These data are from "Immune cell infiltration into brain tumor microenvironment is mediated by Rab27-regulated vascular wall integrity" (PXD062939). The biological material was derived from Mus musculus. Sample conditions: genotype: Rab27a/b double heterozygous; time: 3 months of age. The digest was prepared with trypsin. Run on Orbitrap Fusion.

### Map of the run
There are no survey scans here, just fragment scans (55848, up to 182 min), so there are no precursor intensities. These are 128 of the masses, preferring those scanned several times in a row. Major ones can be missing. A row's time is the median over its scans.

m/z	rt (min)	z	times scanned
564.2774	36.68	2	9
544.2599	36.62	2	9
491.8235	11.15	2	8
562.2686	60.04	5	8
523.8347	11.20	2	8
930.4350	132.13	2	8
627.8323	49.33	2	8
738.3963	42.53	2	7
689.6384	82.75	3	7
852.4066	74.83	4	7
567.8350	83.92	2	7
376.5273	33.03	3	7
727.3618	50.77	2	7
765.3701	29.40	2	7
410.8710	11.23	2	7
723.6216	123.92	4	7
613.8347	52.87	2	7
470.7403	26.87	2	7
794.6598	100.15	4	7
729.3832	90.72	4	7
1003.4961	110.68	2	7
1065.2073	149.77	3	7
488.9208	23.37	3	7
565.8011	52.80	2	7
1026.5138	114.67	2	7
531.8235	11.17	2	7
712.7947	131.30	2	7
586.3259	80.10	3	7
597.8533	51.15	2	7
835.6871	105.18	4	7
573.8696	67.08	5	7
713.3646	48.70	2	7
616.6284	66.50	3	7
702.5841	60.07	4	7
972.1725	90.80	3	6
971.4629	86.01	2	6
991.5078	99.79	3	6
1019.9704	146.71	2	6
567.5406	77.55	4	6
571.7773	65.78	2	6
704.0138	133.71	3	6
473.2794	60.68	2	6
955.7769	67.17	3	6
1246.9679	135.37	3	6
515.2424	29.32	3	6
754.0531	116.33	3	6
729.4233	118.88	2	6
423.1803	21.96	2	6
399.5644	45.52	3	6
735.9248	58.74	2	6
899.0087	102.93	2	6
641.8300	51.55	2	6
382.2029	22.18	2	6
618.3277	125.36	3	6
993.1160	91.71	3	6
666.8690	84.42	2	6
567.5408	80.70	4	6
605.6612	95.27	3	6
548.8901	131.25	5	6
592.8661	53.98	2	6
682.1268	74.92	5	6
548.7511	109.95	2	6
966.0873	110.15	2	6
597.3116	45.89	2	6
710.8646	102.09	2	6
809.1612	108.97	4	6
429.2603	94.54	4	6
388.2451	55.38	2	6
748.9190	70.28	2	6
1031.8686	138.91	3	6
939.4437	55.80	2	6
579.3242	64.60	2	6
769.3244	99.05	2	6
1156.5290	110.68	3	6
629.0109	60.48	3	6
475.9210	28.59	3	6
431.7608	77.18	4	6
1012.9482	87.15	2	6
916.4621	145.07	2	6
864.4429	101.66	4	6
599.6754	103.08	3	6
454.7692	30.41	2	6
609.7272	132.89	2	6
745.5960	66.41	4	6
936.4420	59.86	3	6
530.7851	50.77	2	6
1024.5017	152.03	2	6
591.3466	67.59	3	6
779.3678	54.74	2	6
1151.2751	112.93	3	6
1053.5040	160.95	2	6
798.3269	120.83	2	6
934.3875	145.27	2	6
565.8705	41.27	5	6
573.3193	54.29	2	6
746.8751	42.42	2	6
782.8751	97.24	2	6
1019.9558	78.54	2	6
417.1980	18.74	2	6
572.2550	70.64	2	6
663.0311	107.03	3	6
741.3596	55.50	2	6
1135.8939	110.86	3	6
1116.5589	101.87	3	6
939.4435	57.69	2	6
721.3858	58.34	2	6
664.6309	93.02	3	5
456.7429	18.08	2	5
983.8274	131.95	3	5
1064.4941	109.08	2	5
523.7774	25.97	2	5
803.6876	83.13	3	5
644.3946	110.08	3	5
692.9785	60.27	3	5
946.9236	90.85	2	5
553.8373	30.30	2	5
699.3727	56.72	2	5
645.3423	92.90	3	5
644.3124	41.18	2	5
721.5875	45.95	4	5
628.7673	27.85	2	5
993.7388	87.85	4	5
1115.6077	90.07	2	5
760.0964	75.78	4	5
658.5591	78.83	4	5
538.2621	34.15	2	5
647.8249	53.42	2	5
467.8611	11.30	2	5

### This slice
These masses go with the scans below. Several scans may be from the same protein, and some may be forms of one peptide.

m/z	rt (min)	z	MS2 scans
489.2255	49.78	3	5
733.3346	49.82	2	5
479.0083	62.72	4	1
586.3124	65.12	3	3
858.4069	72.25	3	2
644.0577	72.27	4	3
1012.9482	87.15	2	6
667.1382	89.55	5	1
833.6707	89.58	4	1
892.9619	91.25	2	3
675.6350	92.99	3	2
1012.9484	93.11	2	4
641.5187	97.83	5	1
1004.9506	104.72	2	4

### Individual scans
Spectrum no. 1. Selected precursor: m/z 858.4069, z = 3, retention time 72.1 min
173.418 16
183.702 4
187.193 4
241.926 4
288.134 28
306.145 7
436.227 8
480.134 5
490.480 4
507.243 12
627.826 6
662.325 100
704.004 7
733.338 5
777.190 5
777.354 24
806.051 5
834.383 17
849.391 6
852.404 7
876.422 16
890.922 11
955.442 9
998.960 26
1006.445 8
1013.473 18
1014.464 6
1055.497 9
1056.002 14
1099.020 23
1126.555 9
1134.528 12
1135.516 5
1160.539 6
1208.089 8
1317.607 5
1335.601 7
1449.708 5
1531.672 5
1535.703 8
Possible sequences: {"GTFASLSELHC[+58.0055]DKLHVDPENFR": "90%"}
Peak identities: y3+ = 436.227 | y5+ = 662.325 | y6+ = 777.354 | y7+ = 876.422 | y8+ = 1013.473 | y8++ = 507.243 | y9+ = 1126.555 | y10++ = 627.826 | y13++ = 834.383 | y14++ = 890.922 | y15++ = 955.442 | y16++ = 998.960 | y17++ = 1055.497 | y18++ = 1099.020 | y19++ = 1134.528 | y20++ = 1208.089 | b3+ = 306.145 | b15++ = 849.391 | b3-H2O+ = 288.134 | precursor-H2O+++ = 852.404 | y17++ isotope = 1056.002

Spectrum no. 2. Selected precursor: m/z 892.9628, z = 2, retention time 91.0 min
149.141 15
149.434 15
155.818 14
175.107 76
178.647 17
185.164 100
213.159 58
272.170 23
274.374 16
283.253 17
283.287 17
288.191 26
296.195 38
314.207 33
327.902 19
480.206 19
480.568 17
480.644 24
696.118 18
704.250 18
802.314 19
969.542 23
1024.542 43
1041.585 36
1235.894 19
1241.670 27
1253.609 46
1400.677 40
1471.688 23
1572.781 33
Possible sequences: unassigned

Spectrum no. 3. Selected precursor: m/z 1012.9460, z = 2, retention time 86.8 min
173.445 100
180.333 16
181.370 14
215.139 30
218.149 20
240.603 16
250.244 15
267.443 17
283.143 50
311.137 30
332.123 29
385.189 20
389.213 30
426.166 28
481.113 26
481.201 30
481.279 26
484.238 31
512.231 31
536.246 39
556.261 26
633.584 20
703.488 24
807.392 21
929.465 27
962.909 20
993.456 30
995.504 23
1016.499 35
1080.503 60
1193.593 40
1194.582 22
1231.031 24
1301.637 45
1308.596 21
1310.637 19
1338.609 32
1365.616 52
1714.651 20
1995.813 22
Possible sequences: {"YFDSFGDLSS(fo)ASAIM(ox)GNAK": "80%"}
Peak identities: y2+ = 218.149 | y4+ = 389.213 | y5+ = 536.246 | y8+ = 807.392 | y10+ = 993.456 | y11+ = 1080.503 | y12+ = 1193.593 | y13+ = 1308.596 | y14+ = 1365.616 | b2+ = 311.137 | b3+ = 426.166 | y10-CH4SO+ = 929.465 | y11-CH4SO+ = 1016.499 | a2+ = 283.143

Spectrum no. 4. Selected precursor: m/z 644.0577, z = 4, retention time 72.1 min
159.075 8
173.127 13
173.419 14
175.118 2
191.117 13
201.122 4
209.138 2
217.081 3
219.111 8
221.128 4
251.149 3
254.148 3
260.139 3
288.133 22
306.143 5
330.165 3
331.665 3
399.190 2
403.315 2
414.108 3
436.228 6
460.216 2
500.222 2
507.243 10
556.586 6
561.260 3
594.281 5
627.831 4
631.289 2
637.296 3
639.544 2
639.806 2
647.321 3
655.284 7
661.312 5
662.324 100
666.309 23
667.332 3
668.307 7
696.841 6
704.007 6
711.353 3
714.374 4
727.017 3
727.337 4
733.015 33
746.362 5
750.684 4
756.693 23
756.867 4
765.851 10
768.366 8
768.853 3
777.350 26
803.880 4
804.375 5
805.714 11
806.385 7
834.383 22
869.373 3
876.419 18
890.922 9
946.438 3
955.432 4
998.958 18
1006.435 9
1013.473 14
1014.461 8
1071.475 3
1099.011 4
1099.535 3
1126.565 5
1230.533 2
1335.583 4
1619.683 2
The same neutral mass as scan 1, in a different charge state and at about the same time. Recurring here: that scan's y8++, y9+, y10++, y13++, y14++, y15++, y16++ and y18++.
Possible sequences: {"GTFASLSELHC[+58.0055]DKLHVDPENFR": "90%"}
Peak identities: y1+ = 175.118 | y3+ = 436.228 | y5+ = 662.324 | y5++ = 331.665 | y6+ = 777.350 | y7+ = 876.419 | y8+ = 1013.473 | y8++ = 507.243 | y9+ = 1126.565 | y10++ = 627.831 | y12++ = 765.851 | y13++ = 834.383 | y13+++ = 556.586 | y14++ = 890.922 | y14+++ = 594.281 | y15++ = 955.432 | y15+++ = 637.296 | y16++ = 998.958 | y16+++ = 666.309 | y17+++ = 704.007 | y18++ = 1099.011 | y18+++ = 733.015 | y19+++ = 756.693 | y20+++ = 805.714 | b2+ = 159.075 | b3+ = 306.143 | y15-H2O++ = 946.438 | b3-H2O+ = 288.133 | precursor-NH3++++ = 639.806 | internal SL-CO = 173.127 | internal FA-CO = 191.117 | internal SL = 201.122 | internal SE = 217.081 | internal FA = 219.111 | internal LH = 251.149 | internal LSE = 330.165 | internal HC[+58.0055]D = 414.108

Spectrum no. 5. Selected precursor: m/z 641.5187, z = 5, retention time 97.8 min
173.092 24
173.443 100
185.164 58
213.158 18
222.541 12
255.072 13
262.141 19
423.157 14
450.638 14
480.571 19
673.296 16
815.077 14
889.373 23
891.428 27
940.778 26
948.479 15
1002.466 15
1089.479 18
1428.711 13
Possible sequences: {"VITAFNDGLNHLDSLKGTFASLSELHC[+58.0055]DK": "90%"}
Peak identities: y2+ = 262.141 | y3+ = 423.157 | y5+ = 673.296 | y7+ = 889.373 | y8+ = 1002.466 | y9+ = 1089.479 | y22+++ = 815.077 | y24+++ = 891.428 | b2+ = 213.158 | a2+ = 185.164 | internal TA = 173.092

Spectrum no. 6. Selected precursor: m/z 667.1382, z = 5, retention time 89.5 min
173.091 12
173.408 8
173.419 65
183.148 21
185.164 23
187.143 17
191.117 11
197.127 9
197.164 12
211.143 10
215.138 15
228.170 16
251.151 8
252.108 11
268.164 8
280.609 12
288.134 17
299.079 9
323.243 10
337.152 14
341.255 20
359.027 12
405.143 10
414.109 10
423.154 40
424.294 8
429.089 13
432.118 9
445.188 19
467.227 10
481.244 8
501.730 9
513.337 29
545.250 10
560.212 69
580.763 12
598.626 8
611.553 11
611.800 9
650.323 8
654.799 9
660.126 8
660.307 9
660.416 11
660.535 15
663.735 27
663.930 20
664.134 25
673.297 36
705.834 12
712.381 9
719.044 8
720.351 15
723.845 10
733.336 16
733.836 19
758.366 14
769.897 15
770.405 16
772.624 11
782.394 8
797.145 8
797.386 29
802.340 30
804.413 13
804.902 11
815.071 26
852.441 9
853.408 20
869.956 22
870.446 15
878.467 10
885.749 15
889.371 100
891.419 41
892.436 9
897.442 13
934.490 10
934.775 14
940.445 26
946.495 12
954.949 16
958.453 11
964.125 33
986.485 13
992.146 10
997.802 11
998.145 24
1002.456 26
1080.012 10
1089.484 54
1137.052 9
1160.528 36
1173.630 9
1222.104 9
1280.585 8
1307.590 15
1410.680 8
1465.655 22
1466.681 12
Against scan 5, the neutral mass is about 128.10 Da heavier. The peaks in common include that scan's y3+, y5+, y7+, y8+, y9+, y22+++ and y24+++. Shifted by that mass: scan 5's b2+ to 341.255 (b3+ here).
Possible sequences: {"KVITAFNDGLNHLDSLKGTFASLSELHC[+58.0055]DK": "90%"}
Peak identities: y3+ = 423.154 | y4+ = 560.212 | y4++ = 280.609 | y5+ = 673.297 | y5++ = 337.152 | y6+ = 802.340 | y7+ = 889.371 | y7++ = 445.188 | y8+ = 1002.456 | y8++ = 501.730 | y9+ = 1089.484 | y9++ = 545.250 | y10+ = 1160.528 | y10++ = 580.763 | y11+ = 1307.590 | y13+ = 1465.655 | y13++ = 733.336 | y14++ = 797.386 | y16++ = 897.442 | y16+++ = 598.626 | y17++ = 954.949 | y19++ = 1080.012 | y19+++ = 720.351 | y20++ = 1137.052 | y20+++ = 758.366 | y22++ = 1222.104 | y22+++ = 815.071 | y23+++ = 853.408 | y24+++ = 891.419 | y25+++ = 940.445 | y26+++ = 964.125 | y27+++ = 997.802 | b2+ = 228.170 | b3+ = 341.255 | b5+ = 513.337 | b6+ = 660.416 | b9+ = 946.495 | b11+ = 1173.630 | b13++ = 712.381 | b14++ = 769.897 | b16++ = 869.956 | y3-H2O+ = 405.143 | b2-NH3+ = 211.143 | b3-H2O+ = 323.243 | b4-H2O+ = 424.294 | b15-H2O++ = 804.413 | b15-NH3++ = 804.902 | precursor-NH3^5 = 663.735 | internal TA = 173.091 | internal IT-CO = 187.143 | internal IT-H2O = 197.127 | internal IT = 215.138 | internal HL = 251.151 | internal NH = 252.108 | internal HC[+58.0055] = 299.079 | internal HC[+58.0055]D = 414.109 | internal SELH = 467.227 | precursor-NH3^5 isotope = 663.930 | precursor-NH3^5 2nd isotope = 664.134 | y13++ isotope = 733.836 | b14++ isotope = 770.405 | y27+++ isotope = 998.145

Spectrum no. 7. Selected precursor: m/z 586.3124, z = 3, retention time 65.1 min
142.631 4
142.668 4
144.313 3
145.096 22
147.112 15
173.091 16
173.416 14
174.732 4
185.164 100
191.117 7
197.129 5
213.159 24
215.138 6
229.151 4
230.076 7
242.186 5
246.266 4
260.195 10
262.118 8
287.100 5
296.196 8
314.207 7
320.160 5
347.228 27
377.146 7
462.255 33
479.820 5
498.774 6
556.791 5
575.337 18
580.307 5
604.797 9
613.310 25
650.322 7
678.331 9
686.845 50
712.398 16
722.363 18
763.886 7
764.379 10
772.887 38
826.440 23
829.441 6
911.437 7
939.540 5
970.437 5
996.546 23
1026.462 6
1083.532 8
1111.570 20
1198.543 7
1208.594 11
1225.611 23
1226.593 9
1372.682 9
Possible sequences: {"VITAFNDGLNHLDSLK": "99%"}
Peak identities: y1+ = 147.112 | y2+ = 260.195 | y3+ = 347.228 | y4+ = 462.255 | y5+ = 575.337 | y6+ = 712.398 | y7+ = 826.440 | y9+ = 996.546 | y9++ = 498.774 | y10+ = 1111.570 | y11+ = 1225.611 | y11++ = 613.310 | y12+ = 1372.682 | y12++ = 686.845 | y13++ = 722.363 | y14++ = 772.887 | b2+ = 213.159 | b3+ = 314.207 | y2-H2O+ = 242.186 | y11-NH3+ = 1208.594 | y11-NH3++ = 604.797 | y12-NH3++ = 678.331 | y14-H2O++ = 763.886 | y14-NH3++ = 764.379 | b3-H2O+ = 296.196 | a2+ = 185.164 | precursor-H2O+++ = 580.307 | internal TA-CO = 145.096 | internal TA = 173.091 | internal IT-H2O = 197.129 | internal IT = 215.138 | internal ND = 230.076 | internal FN = 262.118 | internal NDG = 287.100 | internal TAF = 320.160 | internal FND = 377.146

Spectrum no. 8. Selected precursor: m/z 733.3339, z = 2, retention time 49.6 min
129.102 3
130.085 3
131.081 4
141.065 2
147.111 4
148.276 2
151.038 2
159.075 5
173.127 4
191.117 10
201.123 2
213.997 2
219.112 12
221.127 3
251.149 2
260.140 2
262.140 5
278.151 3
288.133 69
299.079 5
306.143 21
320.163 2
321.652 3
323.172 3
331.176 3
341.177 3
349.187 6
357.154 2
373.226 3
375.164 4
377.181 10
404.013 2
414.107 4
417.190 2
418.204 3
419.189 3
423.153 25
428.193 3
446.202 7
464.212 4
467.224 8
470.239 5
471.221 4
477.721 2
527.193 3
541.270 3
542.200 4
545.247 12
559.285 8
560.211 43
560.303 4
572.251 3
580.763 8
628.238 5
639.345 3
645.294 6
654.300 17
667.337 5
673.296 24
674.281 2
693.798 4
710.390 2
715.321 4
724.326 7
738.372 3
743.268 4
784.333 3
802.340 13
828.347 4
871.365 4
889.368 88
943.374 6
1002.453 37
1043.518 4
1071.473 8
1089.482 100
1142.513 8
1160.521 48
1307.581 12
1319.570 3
Relative to scan 1, this peptide measures about 1107.55 Da lighter. The peaks in common include scan 1's b3+. Moved by the same mass, divided by the ion's charge: scan 1's y18++ to 545.247 (y9++ here), y19++ to 580.763 (y10++ here), y20++ to 654.300 (y11++ here).
Possible sequences: {"GTFASLSELHC[+58.0055]DK": "90%"}
Peak identities: y1+ = 147.111 | y2+ = 262.140 | y3+ = 423.153 | y4+ = 560.211 | y5+ = 673.296 | y6+ = 802.340 | y7+ = 889.368 | y8+ = 1002.453 | y9+ = 1089.482 | y9++ = 545.247 | y10+ = 1160.521 | y10++ = 580.763 | y11+ = 1307.581 | y11++ = 654.300 | b2+ = 159.075 | b3+ = 306.143 | b4+ = 377.181 | b5+ = 464.212 | b10+ = 1043.518 | y1-H2O+ = 129.102 | y1-NH3+ = 130.085 | y4-H2O+ = 542.200 | y6-H2O+ = 784.333 | y7-H2O+ = 871.365 | y9-H2O+ = 1071.473 | y10-H2O+ = 1142.513 | y10-NH3++ = 572.251 | y11-H2O++ = 645.294 | b2-H2O+ = 141.065 | b3-H2O+ = 288.133 | b5-H2O+ = 446.202 | b6-H2O+ = 559.285 | a2+ = 131.081 | a3+ = 278.151 | a4+ = 349.187 | precursor-H2O++ = 724.326 | internal SL-CO = 173.127 | internal FA-CO = 191.117 | internal SL = 201.123 | internal FA = 219.112 | internal LH = 251.149 | internal HC[+58.0055] = 299.079 | internal HC[+58.0055]D = 414.107 | internal SELH = 467.224 | internal LHC[+58.0055]D = 527.193

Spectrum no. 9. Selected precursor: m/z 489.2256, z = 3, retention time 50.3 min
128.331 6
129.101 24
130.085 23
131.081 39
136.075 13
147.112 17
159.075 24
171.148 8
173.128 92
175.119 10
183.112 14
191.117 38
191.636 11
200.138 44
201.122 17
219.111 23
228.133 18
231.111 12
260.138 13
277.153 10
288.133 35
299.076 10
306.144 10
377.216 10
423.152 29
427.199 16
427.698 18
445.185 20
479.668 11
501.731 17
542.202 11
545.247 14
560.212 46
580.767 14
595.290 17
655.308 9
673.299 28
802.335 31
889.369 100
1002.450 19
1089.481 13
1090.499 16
The same neutral mass as scan 8, in a different charge state. The peaks in common include that scan's y4+, y5+, y6+, y7+, y8+, y9+, y9++ and y10++.
Possible sequences: {"GTFASLSELHC[+58.0055]DK": "90%"}
Peak identities: y1+ = 147.112 | y3+ = 423.152 | y4+ = 560.212 | y5+ = 673.299 | y6+ = 802.335 | y7+ = 889.369 | y7++ = 445.185 | y8+ = 1002.450 | y8++ = 501.731 | y9+ = 1089.481 | y9++ = 545.247 | y10++ = 580.767 | b2+ = 159.075 | b3+ = 306.144 | y1-H2O+ = 129.101 | y1-NH3+ = 130.085 | y4-H2O+ = 542.202 | b3-H2O+ = 288.133 | a2+ = 131.081 | internal SL-CO = 173.128 | internal SL-H2O = 183.112 | internal FA-CO = 191.117 | internal SL = 201.122 | internal FA = 219.111

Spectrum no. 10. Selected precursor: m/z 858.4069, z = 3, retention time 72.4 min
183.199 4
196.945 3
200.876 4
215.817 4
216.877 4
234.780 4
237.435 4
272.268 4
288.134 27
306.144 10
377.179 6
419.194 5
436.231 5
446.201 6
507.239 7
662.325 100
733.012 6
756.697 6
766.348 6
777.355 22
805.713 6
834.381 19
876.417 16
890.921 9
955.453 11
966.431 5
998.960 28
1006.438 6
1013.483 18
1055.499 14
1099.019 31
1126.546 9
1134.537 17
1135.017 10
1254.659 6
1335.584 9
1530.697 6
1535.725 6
The same precursor as scan 1 and at about the same time. Shared peaks include scan 1's y9+, y13++, y14++, y15++, y16++, y17++, y18++ and y19++.
Possible sequences: {"GTFASLSELHC[+58.0055]DKLHVDPENFR": "90%"}
Peak identities: y3+ = 436.231 | y5+ = 662.325 | y6+ = 777.355 | y7+ = 876.417 | y8+ = 1013.483 | y8++ = 507.239 | y9+ = 1126.546 | y10+ = 1254.659 | y12+ = 1530.697 | y13++ = 834.381 | y14++ = 890.921 | y15++ = 955.453 | y16++ = 998.960 | y17++ = 1055.499 | y18++ = 1099.019 | y19++ = 1134.537 | y19+++ = 756.697 | y20+++ = 805.713 | b3+ = 306.144 | b4+ = 377.179 | b3-H2O+ = 288.134 | b5-H2O+ = 446.201

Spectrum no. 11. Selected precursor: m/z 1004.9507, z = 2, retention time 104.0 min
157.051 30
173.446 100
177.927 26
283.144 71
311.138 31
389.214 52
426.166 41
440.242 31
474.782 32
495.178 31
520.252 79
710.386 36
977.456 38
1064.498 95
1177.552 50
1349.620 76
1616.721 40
Possible sequences: {"YFDSFGDLSSAS(fo)AIMGNAK": "20%", "YFDSFGDLSS(fo)ASAIMGNAK": "20%"}
Peak identities (best match): y4+ = 389.214 | y5+ = 520.252 | y10+ = 977.456 | y11+ = 1064.498 | y14+ = 1349.620 | b2+ = 311.138 | b3+ = 426.166 | b4-H2O+ = 495.178 | a2+ = 283.144

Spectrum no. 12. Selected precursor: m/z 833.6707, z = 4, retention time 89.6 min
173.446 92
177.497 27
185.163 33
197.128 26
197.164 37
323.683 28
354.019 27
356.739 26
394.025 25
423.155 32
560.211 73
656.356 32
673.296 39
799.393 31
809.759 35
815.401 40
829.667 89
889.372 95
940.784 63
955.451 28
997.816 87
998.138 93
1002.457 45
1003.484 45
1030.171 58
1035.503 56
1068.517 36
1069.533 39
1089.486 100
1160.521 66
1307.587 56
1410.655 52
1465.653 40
The same neutral mass as scan 6, at another charge and at about the same time. Shared peaks include scan 6's y5+, y7+, y8+, y9+, y10+, y11+, y13+ and y27+++.
Possible sequences: {"KVITAFNDGLNHLDSLKGTFASLSELHC[+58.0055]DK": "90%"}
Peak identities: y3+ = 423.155 | y4+ = 560.211 | y5+ = 673.296 | y7+ = 889.372 | y8+ = 1002.457 | y9+ = 1089.486 | y10+ = 1160.521 | y11+ = 1307.587 | y13+ = 1465.653 | y27+++ = 997.816 | y28+++ = 1035.503 | y29+++ = 1068.517

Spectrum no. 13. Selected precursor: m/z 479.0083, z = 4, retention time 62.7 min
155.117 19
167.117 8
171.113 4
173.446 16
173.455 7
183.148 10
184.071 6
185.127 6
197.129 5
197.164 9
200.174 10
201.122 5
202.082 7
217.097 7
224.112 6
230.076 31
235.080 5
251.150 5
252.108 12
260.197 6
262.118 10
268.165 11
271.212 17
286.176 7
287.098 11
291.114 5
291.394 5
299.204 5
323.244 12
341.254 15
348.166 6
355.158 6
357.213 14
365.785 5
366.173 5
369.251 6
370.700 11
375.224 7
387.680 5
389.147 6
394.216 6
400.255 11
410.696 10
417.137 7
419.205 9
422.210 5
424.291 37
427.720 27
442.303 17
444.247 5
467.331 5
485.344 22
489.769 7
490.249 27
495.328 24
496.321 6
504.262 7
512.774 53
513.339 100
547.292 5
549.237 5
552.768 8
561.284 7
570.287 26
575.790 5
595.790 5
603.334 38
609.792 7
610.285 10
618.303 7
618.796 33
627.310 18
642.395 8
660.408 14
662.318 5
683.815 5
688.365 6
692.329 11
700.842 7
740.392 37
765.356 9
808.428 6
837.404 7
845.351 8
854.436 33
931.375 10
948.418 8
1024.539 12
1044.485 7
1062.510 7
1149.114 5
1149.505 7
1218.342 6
Against scan 6, this peptide measures about 1418.65 Da lighter. Shared peaks include scan 6's b3+, b5+ and b6+. Shifted by that mass, divided by the ion's charge: scan 6's y20++ to 427.720 (y7++ here), y22++ to 512.774 (y9++ here).
Possible sequences: {"KVITAFNDGLNHLDS(fo)LK": "90%"}
Peak identities: y2+ = 260.197 | y3+ = 375.224 | y4+ = 490.249 | y5+ = 603.334 | y6+ = 740.392 | y6++ = 370.700 | y7+ = 854.436 | y7++ = 427.720 | y9+ = 1024.539 | y9++ = 512.774 | y10++ = 570.287 | y11++ = 627.310 | y12++ = 700.842 | b3+ = 341.254 | b4+ = 442.303 | b5+ = 513.339 | b6+ = 660.408 | y3-H2O+ = 357.213 | y7-NH3+ = 837.404 | y7-NH3++ = 419.205 | y9-NH3++ = 504.262 | y10-H2O++ = 561.284 | y11-H2O++ = 618.303 | y11-NH3++ = 618.796 | y12-NH3++ = 692.329 | b3-H2O+ = 323.244 | b4-H2O+ = 424.291 | b5-H2O+ = 495.328 | b6-H2O+ = 642.395 | a2+ = 200.174 | a5+ = 485.344 | internal GL = 171.113 | internal ND-CO = 202.082 | internal NH-CO = 224.112 | internal ND = 230.076 | internal HL = 251.150 | internal NH = 252.108 | internal FN = 262.118 | internal ITA-H2O = 268.165 | internal ITA = 286.176 | internal NDG = 287.098

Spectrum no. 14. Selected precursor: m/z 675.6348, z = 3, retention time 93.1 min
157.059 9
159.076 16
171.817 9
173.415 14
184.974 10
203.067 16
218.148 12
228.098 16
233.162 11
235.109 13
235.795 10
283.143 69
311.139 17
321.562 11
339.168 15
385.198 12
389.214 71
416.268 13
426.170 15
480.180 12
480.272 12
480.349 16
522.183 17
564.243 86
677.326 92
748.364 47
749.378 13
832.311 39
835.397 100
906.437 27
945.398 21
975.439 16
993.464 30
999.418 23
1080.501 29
Possible sequences: no peptide assigned

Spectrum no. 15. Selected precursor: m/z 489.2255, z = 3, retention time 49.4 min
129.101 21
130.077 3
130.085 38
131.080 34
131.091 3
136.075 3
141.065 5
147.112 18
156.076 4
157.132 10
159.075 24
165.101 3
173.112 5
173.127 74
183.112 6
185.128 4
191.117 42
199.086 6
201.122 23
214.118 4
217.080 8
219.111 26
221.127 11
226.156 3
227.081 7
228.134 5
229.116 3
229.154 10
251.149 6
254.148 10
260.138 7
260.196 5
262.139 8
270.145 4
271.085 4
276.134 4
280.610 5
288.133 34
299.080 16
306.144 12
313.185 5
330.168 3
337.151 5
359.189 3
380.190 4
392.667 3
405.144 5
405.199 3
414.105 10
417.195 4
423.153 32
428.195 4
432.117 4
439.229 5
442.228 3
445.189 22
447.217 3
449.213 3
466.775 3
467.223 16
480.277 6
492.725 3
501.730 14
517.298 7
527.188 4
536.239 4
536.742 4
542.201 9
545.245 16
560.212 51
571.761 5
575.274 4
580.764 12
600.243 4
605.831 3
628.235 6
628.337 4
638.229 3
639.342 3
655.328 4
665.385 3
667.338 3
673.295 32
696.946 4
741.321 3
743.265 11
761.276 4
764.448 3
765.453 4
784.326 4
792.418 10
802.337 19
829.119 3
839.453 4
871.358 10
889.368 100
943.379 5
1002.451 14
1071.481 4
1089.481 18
The same precursor as scan 9. Recurring here: scan 9's y6+, y7+, y7++, y8+, y8++, y9+, y9++ and y10++.
Possible sequences: {"GTFASLSELHC[+58.0055]DK": "90%"}
Peak identities: y1+ = 147.112 | y2+ = 262.139 | y3+ = 423.153 | y4+ = 560.212 | y4++ = 280.610 | y5+ = 673.295 | y5++ = 337.151 | y6+ = 802.337 | y7+ = 889.368 | y7++ = 445.189 | y8+ = 1002.451 | y8++ = 501.730 | y9+ = 1089.481 | y9++ = 545.245 | y10++ = 580.764 | b2+ = 159.075 | b3+ = 306.144 | y1-H2O+ = 129.101 | y1-NH3+ = 130.085 | y3-H2O+ = 405.144 | y4-H2O+ = 542.201 | y6-H2O+ = 784.326 | y6-H2O++ = 392.667 | y7-H2O+ = 871.358 | y8-H2O++ = 492.725 | y9-H2O+ = 1071.481 | y9-H2O++ = 536.239 | y10-H2O++ = 571.761 | b2-H2O+ = 141.065 | b3-H2O+ = 288.133 | a2+ = 131.080 | internal SL-CO = 173.127 | internal SL-H2O = 183.112 | internal FA-CO = 191.117 | internal SL = 201.122 | internal SE = 217.080 | internal FA = 219.111 | internal LH = 251.149 | internal HC[+58.0055]-CO = 271.085 | internal HC[+58.0055] = 299.080 | internal LSE = 330.168 | internal ASLS = 359.189 | internal ELH = 380.190 | internal HC[+58.0055]D = 414.105 | internal SLSE = 417.195 | internal SELH = 467.223 | internal LHC[+58.0055]D = 527.188 | y9-H2O++ isotope = 536.742

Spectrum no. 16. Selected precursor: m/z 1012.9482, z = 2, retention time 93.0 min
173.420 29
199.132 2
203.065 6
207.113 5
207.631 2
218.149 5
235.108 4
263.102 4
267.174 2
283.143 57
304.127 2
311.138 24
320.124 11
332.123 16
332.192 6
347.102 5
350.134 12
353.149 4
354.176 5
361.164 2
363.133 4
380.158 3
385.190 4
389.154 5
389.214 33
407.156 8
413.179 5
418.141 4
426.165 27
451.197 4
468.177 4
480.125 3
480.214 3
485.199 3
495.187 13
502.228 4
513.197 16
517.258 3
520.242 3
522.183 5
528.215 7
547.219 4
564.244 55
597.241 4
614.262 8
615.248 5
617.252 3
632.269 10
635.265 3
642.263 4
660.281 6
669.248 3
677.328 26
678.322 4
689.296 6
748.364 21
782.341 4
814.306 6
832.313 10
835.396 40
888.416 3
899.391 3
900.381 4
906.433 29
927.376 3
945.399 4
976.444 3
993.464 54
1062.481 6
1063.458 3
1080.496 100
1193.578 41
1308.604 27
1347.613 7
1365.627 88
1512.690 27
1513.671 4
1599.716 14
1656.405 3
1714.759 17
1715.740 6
Possible sequences: no reliable match

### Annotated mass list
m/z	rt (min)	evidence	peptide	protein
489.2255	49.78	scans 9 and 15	GTFASLSELHC[+58.0055]DK	Hbb-bs (or a close relative)
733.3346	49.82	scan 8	GTFASLSELHC[+58.0055]DK	Hbb-bs (or a close relative)
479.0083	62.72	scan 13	KVITAFNDGLNHLDS(fo)LK	Hbb-bs
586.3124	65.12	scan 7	VITAFNDGLNHLDSLK	Hbb-bs
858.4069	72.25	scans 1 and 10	GTFASLSELHC[+58.0055]DKLHVDPENFR	Hbb-bs (or a close relative)
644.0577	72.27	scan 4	GTFASLSELHC[+58.0055]DKLHVDPENFR	Hbb-bs (or a close relative)
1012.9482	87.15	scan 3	YFDSFGDLSS(fo)ASAIM(ox)GNAK (uncertain)	Hbb-bs, if the peptide is right
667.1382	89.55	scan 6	KVITAFNDGLNHLDSLKGTFASLSELHC[+58.0055]DK	Hbb-bs
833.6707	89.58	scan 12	KVITAFNDGLNHLDSLKGTFASLSELHC[+58.0055]DK	Hbb-bs
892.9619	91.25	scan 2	no label	-
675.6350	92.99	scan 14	no label	-
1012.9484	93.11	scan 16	no label	-
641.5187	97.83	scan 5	VITAFNDGLNHLDSLKGTFASLSELHC[+58.0055]DK	Hbb-bs
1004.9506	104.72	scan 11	YFDSFGDLSSAS(fo)AIMGNAK (only a guess)	Hbb-bs, if the peptide is right

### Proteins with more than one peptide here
- Scans 1, 4, 5, 6, 7, 8, 9, 10, 12, 13 and 15: 6 peptides of Beta-globin (Hbb-bs, A8DUK4). These scans cover residues 67-105 of its 147 residues. 2 of the peptides could also come from a close relative. Scans 3 and 11 may belong here too.